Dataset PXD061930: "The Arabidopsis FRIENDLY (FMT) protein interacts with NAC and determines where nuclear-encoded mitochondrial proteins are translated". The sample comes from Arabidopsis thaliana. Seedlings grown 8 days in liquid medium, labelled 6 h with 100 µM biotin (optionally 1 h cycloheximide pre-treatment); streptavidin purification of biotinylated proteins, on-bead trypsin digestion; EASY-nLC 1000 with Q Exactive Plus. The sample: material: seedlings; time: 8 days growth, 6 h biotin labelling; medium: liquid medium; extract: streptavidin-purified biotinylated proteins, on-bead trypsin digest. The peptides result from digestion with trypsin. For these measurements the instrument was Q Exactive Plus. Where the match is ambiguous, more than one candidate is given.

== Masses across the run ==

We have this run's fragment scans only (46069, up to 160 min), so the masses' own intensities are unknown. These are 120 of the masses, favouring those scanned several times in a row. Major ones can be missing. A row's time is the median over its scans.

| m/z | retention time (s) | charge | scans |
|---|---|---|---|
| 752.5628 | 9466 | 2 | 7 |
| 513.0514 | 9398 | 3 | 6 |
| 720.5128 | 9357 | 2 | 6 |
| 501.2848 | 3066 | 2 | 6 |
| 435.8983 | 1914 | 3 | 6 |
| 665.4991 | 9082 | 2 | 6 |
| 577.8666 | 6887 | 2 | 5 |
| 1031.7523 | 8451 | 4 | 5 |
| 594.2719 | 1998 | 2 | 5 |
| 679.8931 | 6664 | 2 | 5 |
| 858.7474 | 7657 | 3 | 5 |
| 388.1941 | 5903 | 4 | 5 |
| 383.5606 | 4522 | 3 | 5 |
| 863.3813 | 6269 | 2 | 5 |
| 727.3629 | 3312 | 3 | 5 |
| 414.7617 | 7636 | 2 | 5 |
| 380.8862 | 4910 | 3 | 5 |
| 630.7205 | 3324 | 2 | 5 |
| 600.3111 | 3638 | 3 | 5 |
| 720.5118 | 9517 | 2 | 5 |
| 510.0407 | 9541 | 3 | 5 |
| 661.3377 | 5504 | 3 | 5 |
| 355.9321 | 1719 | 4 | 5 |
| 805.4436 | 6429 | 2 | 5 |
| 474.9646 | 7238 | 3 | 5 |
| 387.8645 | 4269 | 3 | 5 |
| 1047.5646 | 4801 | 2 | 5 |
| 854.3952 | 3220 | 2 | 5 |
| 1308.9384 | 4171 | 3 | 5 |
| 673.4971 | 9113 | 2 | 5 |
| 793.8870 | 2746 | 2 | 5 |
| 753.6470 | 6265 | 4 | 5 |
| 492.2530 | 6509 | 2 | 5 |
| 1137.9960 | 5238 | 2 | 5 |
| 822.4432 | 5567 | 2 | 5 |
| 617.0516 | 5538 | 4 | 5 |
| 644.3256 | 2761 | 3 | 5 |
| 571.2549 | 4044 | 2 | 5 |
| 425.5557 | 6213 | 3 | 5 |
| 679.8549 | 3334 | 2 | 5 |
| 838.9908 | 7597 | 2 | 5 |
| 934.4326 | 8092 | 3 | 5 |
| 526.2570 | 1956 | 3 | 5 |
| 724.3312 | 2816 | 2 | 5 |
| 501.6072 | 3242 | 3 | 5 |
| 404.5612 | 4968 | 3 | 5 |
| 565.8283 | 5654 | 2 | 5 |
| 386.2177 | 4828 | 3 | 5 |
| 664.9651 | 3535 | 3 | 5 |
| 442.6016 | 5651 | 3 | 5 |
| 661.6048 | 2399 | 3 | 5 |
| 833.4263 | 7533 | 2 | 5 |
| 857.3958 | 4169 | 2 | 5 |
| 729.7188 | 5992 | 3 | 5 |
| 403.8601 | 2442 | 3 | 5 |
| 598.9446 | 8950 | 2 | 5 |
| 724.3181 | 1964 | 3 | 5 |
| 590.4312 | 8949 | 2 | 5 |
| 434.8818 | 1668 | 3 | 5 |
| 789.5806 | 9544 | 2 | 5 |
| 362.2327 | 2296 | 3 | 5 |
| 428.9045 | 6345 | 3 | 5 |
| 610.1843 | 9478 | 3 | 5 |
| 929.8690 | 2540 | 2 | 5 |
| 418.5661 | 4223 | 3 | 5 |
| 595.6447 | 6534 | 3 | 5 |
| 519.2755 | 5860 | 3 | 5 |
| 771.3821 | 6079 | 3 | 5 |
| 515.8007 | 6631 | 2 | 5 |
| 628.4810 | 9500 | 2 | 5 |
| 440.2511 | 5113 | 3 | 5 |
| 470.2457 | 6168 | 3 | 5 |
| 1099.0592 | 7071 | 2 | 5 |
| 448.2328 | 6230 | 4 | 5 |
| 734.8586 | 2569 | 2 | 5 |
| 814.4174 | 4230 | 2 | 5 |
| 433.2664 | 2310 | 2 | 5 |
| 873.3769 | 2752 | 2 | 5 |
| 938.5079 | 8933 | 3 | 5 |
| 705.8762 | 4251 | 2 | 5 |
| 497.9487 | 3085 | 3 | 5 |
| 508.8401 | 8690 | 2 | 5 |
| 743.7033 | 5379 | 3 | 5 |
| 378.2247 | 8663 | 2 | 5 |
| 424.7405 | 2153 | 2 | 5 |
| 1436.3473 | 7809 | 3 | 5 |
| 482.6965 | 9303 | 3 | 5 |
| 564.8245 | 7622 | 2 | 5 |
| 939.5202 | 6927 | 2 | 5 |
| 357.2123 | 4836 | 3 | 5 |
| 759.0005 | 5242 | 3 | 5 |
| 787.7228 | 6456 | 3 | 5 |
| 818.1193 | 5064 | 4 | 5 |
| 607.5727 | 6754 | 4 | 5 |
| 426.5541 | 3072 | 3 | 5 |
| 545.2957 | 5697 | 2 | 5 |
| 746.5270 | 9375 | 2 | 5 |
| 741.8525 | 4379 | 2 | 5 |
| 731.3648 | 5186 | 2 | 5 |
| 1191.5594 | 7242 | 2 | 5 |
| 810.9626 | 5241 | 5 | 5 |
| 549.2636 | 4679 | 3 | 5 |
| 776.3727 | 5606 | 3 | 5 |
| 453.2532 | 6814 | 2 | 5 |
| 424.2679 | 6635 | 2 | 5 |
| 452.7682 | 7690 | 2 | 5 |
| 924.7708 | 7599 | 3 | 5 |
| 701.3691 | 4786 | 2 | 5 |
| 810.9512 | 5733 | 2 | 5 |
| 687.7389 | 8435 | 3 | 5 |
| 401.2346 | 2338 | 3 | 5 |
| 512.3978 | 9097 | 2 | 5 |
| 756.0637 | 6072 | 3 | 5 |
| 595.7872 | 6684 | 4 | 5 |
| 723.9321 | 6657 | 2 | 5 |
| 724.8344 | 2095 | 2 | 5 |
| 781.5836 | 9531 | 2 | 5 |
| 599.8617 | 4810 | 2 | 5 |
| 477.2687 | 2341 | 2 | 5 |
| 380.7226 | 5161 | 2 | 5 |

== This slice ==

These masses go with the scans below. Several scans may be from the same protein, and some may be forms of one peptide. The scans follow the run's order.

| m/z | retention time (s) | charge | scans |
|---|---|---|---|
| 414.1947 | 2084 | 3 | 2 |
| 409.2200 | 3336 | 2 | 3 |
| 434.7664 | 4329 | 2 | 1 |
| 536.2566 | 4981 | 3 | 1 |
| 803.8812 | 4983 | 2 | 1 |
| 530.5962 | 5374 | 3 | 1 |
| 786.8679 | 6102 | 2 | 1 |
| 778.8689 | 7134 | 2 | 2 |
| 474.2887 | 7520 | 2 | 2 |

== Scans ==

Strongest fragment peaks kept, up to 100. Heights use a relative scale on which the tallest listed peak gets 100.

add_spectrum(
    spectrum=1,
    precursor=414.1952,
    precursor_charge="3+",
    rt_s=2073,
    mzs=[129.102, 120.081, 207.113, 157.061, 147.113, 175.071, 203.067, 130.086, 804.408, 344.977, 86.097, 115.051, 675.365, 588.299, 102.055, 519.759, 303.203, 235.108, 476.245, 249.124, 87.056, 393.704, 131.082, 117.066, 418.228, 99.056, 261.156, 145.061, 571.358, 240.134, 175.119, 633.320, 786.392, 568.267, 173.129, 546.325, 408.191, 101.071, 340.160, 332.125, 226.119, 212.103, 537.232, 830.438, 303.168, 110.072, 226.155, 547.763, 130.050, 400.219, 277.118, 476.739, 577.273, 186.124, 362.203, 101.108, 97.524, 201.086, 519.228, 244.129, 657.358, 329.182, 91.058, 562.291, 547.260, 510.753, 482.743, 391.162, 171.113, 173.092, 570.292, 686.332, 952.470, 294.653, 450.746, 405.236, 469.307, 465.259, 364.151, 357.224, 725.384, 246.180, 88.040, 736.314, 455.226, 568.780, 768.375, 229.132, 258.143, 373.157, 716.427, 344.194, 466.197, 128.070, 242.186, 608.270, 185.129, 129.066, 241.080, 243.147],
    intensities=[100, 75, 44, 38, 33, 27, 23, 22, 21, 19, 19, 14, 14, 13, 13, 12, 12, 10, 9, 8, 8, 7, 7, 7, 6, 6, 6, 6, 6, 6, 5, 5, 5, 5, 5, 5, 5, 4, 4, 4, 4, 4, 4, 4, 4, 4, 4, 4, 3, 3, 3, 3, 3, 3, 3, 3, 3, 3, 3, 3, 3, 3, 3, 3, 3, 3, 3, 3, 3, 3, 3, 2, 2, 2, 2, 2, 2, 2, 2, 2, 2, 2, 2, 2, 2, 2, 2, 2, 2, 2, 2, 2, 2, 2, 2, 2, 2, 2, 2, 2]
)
Likeliest peptide: SDSFEEKDGVK
Match confidence: confident
Fragment ions:
  147.11 y_1
  246.18 y_2
  303.20 y_3
  418.23 y_4
  546.33 y_5
  675.37 y_6
  804.41 y_7
  476.25 y_8 2+
  519.76 y_9 2+
  577.27 y_10 2+
  203.07 b_2
  129.10 y_1-H2O
  130.09 y_1-NH3
  400.22 y_4-H2O
  657.36 y_6-H2O
  329.18 y_6-H2O 2+
  786.39 y_7-H2O
  393.70 y_7-H2O 2+
  510.75 y_9-H2O 2+
  568.27 y_10-H2O 2+
  175.07 a_2
  408.19 precursor-H2O 3+
  364.15 SFE internal
  88.04 imm(D)
  101.11 imm(K)
  102.06 imm(E)
  120.08 imm(F)

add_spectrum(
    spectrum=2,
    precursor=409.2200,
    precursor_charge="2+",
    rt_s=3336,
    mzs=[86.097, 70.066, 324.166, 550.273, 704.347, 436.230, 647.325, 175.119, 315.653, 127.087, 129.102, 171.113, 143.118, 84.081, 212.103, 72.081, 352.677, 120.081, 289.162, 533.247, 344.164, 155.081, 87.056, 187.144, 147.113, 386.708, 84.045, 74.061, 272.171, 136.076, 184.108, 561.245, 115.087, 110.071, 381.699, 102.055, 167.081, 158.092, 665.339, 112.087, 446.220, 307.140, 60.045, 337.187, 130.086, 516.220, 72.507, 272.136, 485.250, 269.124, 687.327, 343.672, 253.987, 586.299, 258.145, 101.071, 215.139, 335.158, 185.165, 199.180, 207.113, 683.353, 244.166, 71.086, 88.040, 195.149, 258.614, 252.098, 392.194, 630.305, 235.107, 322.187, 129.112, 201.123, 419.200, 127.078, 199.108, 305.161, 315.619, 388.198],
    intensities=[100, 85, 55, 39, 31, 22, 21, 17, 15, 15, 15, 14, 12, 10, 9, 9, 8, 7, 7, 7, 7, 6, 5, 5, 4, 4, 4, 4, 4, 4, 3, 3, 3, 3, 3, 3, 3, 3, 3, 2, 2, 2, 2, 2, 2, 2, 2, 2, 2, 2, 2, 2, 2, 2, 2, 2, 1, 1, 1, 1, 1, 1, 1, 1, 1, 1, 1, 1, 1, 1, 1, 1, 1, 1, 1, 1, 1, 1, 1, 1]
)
Likeliest peptide: LGPNFNR
Match confidence: confident
Fragment ions:
  175.12 y_1
  289.16 y_2
  436.23 y_3
  550.27 y_4
  647.33 y_5
  324.17 y_5 2+
  704.35 y_6
  352.68 y_6 2+
  171.11 b_2
  158.09 y_1-NH3
  272.14 y_2-NH3
  419.20 y_3-NH3
  533.25 y_4-NH3
  630.31 y_5-NH3
  315.65 y_5-NH3 2+
  687.33 y_6-NH3
  344.16 y_6-NH3 2+
  143.12 a_2
  127.09 GP-CO internal
  155.08 GP internal
  184.11 PN-CO internal
  212.10 PN internal
  269.12 GPN internal
  70.07 imm(P)
  86.10 imm(L/I)
  87.06 imm(N)
  112.09 imm(R-NH3)
  120.08 imm(F)
  129.11 imm(R)

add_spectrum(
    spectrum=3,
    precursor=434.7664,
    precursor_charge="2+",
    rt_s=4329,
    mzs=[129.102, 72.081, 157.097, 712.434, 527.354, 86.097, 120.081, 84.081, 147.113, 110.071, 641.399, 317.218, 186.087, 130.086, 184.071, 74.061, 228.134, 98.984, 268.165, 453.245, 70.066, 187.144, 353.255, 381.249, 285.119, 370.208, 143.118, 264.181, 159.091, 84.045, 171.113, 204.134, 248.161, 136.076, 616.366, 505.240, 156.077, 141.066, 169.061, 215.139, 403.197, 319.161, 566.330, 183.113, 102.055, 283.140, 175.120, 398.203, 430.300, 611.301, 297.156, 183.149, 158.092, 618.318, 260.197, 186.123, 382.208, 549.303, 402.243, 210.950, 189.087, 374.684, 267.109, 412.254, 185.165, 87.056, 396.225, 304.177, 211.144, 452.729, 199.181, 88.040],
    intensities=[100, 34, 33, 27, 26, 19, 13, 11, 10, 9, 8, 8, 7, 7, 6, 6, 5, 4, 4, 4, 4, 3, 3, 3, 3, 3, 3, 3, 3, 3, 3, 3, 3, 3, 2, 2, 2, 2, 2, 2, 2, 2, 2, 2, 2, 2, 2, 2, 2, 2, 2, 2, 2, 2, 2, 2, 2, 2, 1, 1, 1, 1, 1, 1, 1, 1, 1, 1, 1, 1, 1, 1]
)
Likeliest peptide: GVANPLGIK
Match confidence: confident
Fragment ions:
  147.11 y_1
  260.20 y_2
  317.22 y_3
  430.30 y_4
  527.35 y_5
  264.18 y_5 2+
  641.40 y_6
  712.43 y_7
  157.10 b_2
  228.13 b_3
  130.09 y_1-NH3
  129.10 a_2
  143.12 VA-CO internal
  158.09 AN-CO internal
  171.11 VA internal
  183.15 PL-CO internal
  186.09 AN internal
  211.14 PL internal
  268.17 PLG internal
  283.14 ANP internal
  381.25 PLGI internal
  382.21 VANP internal
  396.23 ANPL internal
  70.07 imm(P)
  72.08 imm(V)
  84.08 imm(K-NH3)
  86.10 imm(L/I)
  87.06 imm(N)

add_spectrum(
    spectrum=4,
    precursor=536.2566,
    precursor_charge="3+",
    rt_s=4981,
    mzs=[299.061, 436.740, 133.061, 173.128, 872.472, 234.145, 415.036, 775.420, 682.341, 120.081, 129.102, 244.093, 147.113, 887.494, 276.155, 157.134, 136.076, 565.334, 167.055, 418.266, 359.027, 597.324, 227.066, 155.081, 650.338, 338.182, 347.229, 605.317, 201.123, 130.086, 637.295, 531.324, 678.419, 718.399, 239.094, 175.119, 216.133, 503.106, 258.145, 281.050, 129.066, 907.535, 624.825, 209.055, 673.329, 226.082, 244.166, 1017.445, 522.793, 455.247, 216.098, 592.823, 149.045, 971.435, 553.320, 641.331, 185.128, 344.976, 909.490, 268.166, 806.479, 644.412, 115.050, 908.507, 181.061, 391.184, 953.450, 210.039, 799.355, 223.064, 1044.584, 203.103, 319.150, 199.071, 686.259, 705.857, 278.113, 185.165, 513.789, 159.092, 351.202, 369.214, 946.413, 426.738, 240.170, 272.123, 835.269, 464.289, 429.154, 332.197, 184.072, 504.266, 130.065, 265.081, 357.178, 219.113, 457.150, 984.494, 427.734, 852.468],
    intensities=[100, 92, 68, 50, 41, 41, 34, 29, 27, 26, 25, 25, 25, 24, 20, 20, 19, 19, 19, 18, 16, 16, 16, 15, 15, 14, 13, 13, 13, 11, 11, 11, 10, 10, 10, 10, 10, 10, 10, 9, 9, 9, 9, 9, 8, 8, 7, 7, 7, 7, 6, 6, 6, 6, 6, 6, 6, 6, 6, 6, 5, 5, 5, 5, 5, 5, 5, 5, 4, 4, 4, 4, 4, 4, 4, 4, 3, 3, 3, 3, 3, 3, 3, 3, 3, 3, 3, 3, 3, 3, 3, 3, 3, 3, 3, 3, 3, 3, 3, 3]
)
Likeliest peptide: DQN(+0.98)GM(+15.99)HTQLFALSK
Match confidence: probable
Fragment ions:
  147.11 y_1
  234.15 y_2
  347.23 y_3
  418.27 y_4
  565.33 y_5
  678.42 y_6
  806.48 y_7
  1044.58 y_9
  522.79 y_9 2+
  624.83 y_11 2+
  682.34 y_12 2+
  244.09 b_2
  129.10 y_1-H2O
  130.09 y_1-NH3
  216.13 y_2-H2O
  201.12 y_4-NH3 2+
  513.79 y_9-H2O 2+
  592.82 y_11-CH4SO 2+
  650.34 y_12-CH4SO 2+
  673.33 y_12-H2O 2+
  226.08 b_2-H2O
  227.07 b_2-NH3
  216.10 a_2
  332.20 LFA internal
  457.15 N(+0.98)GM(+15.99)H internal
  120.08 imm(F)

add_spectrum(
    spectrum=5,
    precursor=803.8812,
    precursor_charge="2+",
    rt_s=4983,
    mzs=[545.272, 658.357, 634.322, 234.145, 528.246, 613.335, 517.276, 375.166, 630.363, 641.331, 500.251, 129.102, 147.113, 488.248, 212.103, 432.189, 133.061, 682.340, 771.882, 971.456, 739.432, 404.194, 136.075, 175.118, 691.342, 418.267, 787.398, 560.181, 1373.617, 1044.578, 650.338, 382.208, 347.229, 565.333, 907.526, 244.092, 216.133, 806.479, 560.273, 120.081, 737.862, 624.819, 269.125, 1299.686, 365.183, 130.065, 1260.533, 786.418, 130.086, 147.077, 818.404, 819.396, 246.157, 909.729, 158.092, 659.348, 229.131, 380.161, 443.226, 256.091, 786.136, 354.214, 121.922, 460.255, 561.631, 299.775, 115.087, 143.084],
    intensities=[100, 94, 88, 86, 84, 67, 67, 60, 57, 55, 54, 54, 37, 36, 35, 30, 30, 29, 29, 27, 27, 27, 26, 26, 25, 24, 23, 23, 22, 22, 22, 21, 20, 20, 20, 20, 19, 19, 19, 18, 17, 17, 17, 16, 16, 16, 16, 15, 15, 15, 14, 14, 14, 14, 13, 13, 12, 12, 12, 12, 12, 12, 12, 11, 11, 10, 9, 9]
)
Same neutral mass as scan 4, at another charge and at about the same time. Recurring here: that scan's y_2, y_3, y_4, y_5, y_7, y_9, y_11 2+ and y_12 2+.
Likeliest peptide: DQN(+0.98)GM(+15.99)HTQLFALSK
Match confidence: confident
Fragment ions:
  147.11 y_1
  234.15 y_2
  347.23 y_3
  418.27 y_4
  565.33 y_5
  806.48 y_7
  907.53 y_8
  1044.58 y_9
  624.82 y_11 2+
  682.34 y_12 2+
  244.09 b_2
  1260.53 b_11
  1373.62 b_12
  129.10 y_1-H2O
  130.09 y_1-NH3
  216.13 y_2-H2O
  650.34 y_12-CH4SO 2+
  737.86 y_13-NH3 2+
  771.88 precursor-CH4SO 2+
  460.26 QLFA internal
  120.08 imm(F)

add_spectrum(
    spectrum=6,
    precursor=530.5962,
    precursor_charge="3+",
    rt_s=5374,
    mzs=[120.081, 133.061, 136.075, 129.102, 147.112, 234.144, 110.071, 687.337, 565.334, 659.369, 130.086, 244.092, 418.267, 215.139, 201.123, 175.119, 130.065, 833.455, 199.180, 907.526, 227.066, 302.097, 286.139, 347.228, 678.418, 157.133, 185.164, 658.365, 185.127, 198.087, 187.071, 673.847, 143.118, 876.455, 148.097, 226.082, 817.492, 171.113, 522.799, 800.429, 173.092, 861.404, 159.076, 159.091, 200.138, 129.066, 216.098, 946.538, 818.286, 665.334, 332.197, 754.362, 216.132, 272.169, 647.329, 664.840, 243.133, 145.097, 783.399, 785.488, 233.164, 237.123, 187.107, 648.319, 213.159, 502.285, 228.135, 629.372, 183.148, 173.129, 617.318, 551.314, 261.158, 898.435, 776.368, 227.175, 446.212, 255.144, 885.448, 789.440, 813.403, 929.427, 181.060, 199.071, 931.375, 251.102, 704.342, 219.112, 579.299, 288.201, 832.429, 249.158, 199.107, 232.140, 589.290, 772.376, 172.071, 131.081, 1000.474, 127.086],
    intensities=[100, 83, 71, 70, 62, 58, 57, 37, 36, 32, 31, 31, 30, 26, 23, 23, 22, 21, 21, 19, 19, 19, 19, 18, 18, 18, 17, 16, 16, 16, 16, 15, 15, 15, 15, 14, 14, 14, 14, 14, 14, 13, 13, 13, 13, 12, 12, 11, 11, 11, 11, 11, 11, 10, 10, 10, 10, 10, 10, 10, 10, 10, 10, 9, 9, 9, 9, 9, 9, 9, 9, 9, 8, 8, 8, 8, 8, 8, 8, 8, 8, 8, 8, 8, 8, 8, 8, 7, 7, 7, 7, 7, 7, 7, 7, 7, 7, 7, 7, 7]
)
Compared with scan 5, the neutral mass is about 16.98 Da lighter. Shared peaks include scan 5's b_2, y_1, y_2, y_3, y_4, y_5 and y_8. Shifted by that mass, divided by the ion's charge: that scan's y_12 2+ to 673.85.
Likeliest peptide: DQNGMHTQLFALSK
Match confidence: confident
Fragment ions:
  147.11 y_1
  234.14 y_2
  347.23 y_3
  418.27 y_4
  565.33 y_5
  678.42 y_6
  907.53 y_8
  522.80 y_9 2+
  673.85 y_12 2+
  244.09 b_2
  129.10 y_1-H2O
  130.09 y_1-NH3
  216.13 y_2-H2O
  201.12 y_4-NH3 2+
  664.84 y_12-H2O 2+
  665.33 y_12-NH3 2+
  226.08 b_2-H2O
  227.07 b_2-NH3
  216.10 a_2
  332.20 LFA internal
  110.07 imm(H)
  120.08 imm(F)

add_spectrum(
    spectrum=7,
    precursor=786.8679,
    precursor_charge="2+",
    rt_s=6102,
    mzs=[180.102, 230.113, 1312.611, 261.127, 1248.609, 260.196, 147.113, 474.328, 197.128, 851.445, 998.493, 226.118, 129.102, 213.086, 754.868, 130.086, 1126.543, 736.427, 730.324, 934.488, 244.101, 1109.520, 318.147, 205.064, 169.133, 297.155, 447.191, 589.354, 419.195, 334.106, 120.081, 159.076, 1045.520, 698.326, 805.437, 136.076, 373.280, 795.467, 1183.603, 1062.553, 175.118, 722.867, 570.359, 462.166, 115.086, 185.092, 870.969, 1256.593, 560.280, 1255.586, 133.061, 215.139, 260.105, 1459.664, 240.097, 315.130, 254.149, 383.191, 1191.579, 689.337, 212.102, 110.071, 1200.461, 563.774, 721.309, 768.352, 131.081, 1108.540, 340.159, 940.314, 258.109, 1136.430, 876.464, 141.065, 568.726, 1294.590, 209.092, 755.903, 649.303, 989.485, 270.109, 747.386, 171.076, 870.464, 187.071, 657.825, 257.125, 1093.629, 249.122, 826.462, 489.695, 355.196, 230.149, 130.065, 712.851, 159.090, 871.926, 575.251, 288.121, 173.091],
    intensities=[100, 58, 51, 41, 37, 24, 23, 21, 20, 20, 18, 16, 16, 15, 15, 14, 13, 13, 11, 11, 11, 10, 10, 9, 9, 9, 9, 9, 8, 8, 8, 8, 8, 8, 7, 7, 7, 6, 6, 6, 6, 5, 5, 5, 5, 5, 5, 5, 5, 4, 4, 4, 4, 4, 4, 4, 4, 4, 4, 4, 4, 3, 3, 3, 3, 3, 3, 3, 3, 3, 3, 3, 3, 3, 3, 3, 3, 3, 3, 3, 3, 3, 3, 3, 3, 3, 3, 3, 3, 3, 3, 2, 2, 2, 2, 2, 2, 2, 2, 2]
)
Likeliest peptide: IM(+15.99)GEQM(+15.99)DFDTLLK
Match confidence: confident
Fragment ions:
  147.11 y_1
  260.20 y_2
  373.28 y_3
  474.33 y_4
  589.35 y_5
  736.43 y_6
  851.45 y_7
  998.49 y_8
  1126.54 y_9
  563.77 y_9 2+
  1255.59 y_10
  1312.61 y_11
  730.32 y_12 2+
  261.13 b_2
  318.15 b_3
  447.19 b_4
  575.25 b_5
  1200.46 b_10
  129.10 y_1-H2O
  130.09 y_1-NH3
  934.49 y_8-CH4SO
  1062.55 y_9-CH4SO
  1108.54 y_9-H2O
  1109.52 y_9-NH3
  1248.61 y_11-CH4SO
  1294.59 y_11-H2O
  698.33 y_12-CH4SO 2+
  197.13 b_2-CH4SO
  254.15 b_3-CH4SO
  383.19 b_4-CH4SO
  419.20 a_4
  754.87 precursor-CH4SO 2+
  315.13 GEQ internal
  334.11 M(+15.99)GE internal
  462.17 M(+15.99)GEQ internal
  120.08 imm(F)
  1256.59 y_10 13C

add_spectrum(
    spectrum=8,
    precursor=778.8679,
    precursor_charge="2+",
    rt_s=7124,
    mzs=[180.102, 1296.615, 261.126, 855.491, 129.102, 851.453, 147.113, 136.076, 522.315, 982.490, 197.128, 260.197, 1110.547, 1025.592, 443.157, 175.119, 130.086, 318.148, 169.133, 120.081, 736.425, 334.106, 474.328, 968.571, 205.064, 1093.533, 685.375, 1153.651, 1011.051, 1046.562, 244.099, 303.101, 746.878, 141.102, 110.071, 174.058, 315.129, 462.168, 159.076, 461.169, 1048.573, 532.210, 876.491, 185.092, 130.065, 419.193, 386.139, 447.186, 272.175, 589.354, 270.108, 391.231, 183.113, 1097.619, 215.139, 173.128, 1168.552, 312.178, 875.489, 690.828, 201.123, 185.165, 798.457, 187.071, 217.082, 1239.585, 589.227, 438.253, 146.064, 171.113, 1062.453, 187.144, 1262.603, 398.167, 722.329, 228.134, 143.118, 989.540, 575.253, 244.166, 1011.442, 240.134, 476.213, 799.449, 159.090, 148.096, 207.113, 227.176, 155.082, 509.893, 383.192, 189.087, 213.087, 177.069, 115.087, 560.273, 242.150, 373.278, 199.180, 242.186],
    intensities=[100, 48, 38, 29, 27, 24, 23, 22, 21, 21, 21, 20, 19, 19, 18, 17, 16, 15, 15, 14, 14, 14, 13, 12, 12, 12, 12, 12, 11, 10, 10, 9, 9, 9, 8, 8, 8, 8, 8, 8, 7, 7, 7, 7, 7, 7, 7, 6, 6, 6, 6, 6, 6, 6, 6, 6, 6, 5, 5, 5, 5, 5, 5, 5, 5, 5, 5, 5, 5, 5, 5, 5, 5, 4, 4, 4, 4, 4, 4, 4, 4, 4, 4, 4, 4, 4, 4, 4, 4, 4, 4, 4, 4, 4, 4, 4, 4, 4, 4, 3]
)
Relative to scan 7, the neutral mass is about 16.00 Da lighter. Shared peaks include that scan's b_5, y_1, y_2, y_3, y_4, y_5, y_6 and y_7. Shifted by that mass, divided by the ion's charge: scan 7's y_8 to 982.49, y_9 to 1110.55, y_10 to 1239.59, y_11 to 1296.62, y_12 2+ to 722.33.
Likeliest peptide: IM(+15.99)GEQMDFDTLLK
Match confidence: confident
Fragment ions:
  147.11 y_1
  260.20 y_2
  373.28 y_3
  474.33 y_4
  589.35 y_5
  736.43 y_6
  851.45 y_7
  982.49 y_8
  1110.55 y_9
  1239.59 y_10
  1296.62 y_11
  722.33 y_12 2+
  261.13 b_2
  318.15 b_3
  447.19 b_4
  575.25 b_5
  129.10 y_1-H2O
  130.09 y_1-NH3
  242.19 y_2-H2O
  1093.53 y_9-NH3
  197.13 b_2-CH4SO
  383.19 b_4-CH4SO
  419.19 a_4
  315.13 GEQ internal
  334.11 M(+15.99)GE internal
  120.08 imm(F)

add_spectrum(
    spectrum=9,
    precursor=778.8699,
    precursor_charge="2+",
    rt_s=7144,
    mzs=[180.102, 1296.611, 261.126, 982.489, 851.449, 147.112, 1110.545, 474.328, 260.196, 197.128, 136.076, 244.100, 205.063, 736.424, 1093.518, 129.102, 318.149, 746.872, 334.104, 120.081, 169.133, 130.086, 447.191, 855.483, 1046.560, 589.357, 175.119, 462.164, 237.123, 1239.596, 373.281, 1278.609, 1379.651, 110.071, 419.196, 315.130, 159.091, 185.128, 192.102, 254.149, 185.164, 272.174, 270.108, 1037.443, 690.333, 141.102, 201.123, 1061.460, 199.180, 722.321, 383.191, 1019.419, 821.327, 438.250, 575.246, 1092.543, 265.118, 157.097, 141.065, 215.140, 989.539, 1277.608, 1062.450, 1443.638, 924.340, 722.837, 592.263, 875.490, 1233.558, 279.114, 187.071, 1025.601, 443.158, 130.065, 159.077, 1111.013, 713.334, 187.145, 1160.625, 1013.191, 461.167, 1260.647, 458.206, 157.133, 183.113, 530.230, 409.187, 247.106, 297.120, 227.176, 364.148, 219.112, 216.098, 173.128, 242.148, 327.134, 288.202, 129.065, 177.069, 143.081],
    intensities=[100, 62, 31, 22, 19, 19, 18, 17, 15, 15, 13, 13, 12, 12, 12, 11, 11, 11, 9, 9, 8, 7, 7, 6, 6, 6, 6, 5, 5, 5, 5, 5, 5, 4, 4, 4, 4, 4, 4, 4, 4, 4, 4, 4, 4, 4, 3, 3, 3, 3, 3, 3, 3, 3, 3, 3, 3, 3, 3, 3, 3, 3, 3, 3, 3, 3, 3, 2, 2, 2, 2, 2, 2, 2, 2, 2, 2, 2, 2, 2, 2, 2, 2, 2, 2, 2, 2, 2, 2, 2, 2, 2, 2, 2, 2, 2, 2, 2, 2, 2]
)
Same precursor as scan 8 and at about the same time. Recurring here: scan 8's y_5, y_6, y_7, y_8, y_9, y_10, y_11 and y_12 2+.
Likeliest peptide: IM(+15.99)GEQMDFDTLLK
Match confidence: confident
Fragment ions:
  147.11 y_1
  260.20 y_2
  373.28 y_3
  474.33 y_4
  589.36 y_5
  736.42 y_6
  851.45 y_7
  982.49 y_8
  1110.55 y_9
  1239.60 y_10
  1296.61 y_11
  1443.64 y_12
  722.32 y_12 2+
  261.13 b_2
  318.15 b_3
  447.19 b_4
  575.25 b_5
  129.10 y_1-H2O
  130.09 y_1-NH3
  1092.54 y_9-H2O
  1093.52 y_9-NH3
  1278.61 y_11-H2O
  1379.65 y_12-CH4SO
  690.33 y_12-CH4SO 2+
  197.13 b_2-CH4SO
  254.15 b_3-CH4SO
  383.19 b_4-CH4SO
  1019.42 b_9-CH4SO
  419.20 a_4
  746.87 precursor-CH4SO 2+
  159.08 GE-CO internal
  177.07 M(+15.99)G-CO internal
  187.07 GE internal
  187.15 TL-CO internal
  199.18 LL-CO internal
  205.06 M(+15.99)G internal
  215.14 TL internal
  227.18 LL internal
  297.12 GEQ-H2O internal
  315.13 GEQ internal
  334.10 M(+15.99)GE internal
  364.15 FDT internal
  462.16 M(+15.99)GEQ internal
  120.08 imm(F)

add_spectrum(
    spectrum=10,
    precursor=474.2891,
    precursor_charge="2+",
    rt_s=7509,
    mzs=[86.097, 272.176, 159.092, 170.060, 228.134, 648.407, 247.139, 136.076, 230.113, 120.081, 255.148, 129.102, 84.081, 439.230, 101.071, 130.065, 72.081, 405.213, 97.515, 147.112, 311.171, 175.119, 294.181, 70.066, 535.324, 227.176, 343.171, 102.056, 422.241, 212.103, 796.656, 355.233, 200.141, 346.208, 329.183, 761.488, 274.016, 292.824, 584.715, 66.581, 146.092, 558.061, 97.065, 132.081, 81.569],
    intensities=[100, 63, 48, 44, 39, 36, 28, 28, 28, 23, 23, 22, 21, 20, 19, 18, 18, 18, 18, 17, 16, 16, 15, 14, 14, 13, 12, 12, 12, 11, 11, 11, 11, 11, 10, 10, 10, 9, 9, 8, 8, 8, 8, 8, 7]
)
Likeliest peptide: WILIQFK
Match confidence: confident
Fragment ions:
  147.11 y_1
  294.18 y_2
  422.24 y_3
  535.32 y_4
  648.41 y_5
  761.49 y_6
  129.10 y_1-H2O
  405.21 y_3-NH3
  272.18 a_2
  355.23 LIQ internal
  84.08 imm(K-NH3)
  86.10 imm(L/I)
  101.07 imm(Q)
  120.08 imm(F)
  159.09 imm(W)

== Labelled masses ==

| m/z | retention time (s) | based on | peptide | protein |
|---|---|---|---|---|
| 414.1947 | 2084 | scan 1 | SDSFEEKDGVK | Phospho-2-dehydro-3-deoxyheptonate aldolase (Q9SK84) |
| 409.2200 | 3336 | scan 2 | LGPNFNR | TBC1 domain family member 15 (F4KG91) |
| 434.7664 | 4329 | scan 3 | GVANPLGIK | Phospho-2-dehydro-3-deoxyheptonate aldolase (Q9SK84) |
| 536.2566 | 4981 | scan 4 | DQN(+0.98)GM(+15.99)HTQLFALSK | TBC1 domain family member 15 (F4KG91) |
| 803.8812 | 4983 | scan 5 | DQN(+0.98)GM(+15.99)HTQLFALSK | TBC1 domain family member 15 (F4KG91) |
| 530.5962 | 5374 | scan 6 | DQNGMHTQLFALSK | TBC1 domain family member 15 (F4KG91) |
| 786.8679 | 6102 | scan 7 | IM(+15.99)GEQM(+15.99)DFDTLLK | TBC1 domain family member 15 (F4KG91) |
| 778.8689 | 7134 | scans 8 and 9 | IM(+15.99)GEQMDFDTLLK | TBC1 domain family member 15 (F4KG91) |
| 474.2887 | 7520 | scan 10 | WILIQFK | TBC1 domain family member 15 (F4KG91) |

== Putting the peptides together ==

- Scans 1 and 3: 2 peptides of Phospho-2-dehydro-3-deoxyheptonate aldolase (At1g22410, Q9SK84). These scans cover residues 188-198 and 352-360 of its 527 residues.
- Scans 2, 4, 5, 6, 7, 8, 9 and 10: 4 peptides of TBC1 domain family member 15 (At5g52580, F4KG91). These scans cover residues 529-549, 576-582 and 622-634 of its 690 residues.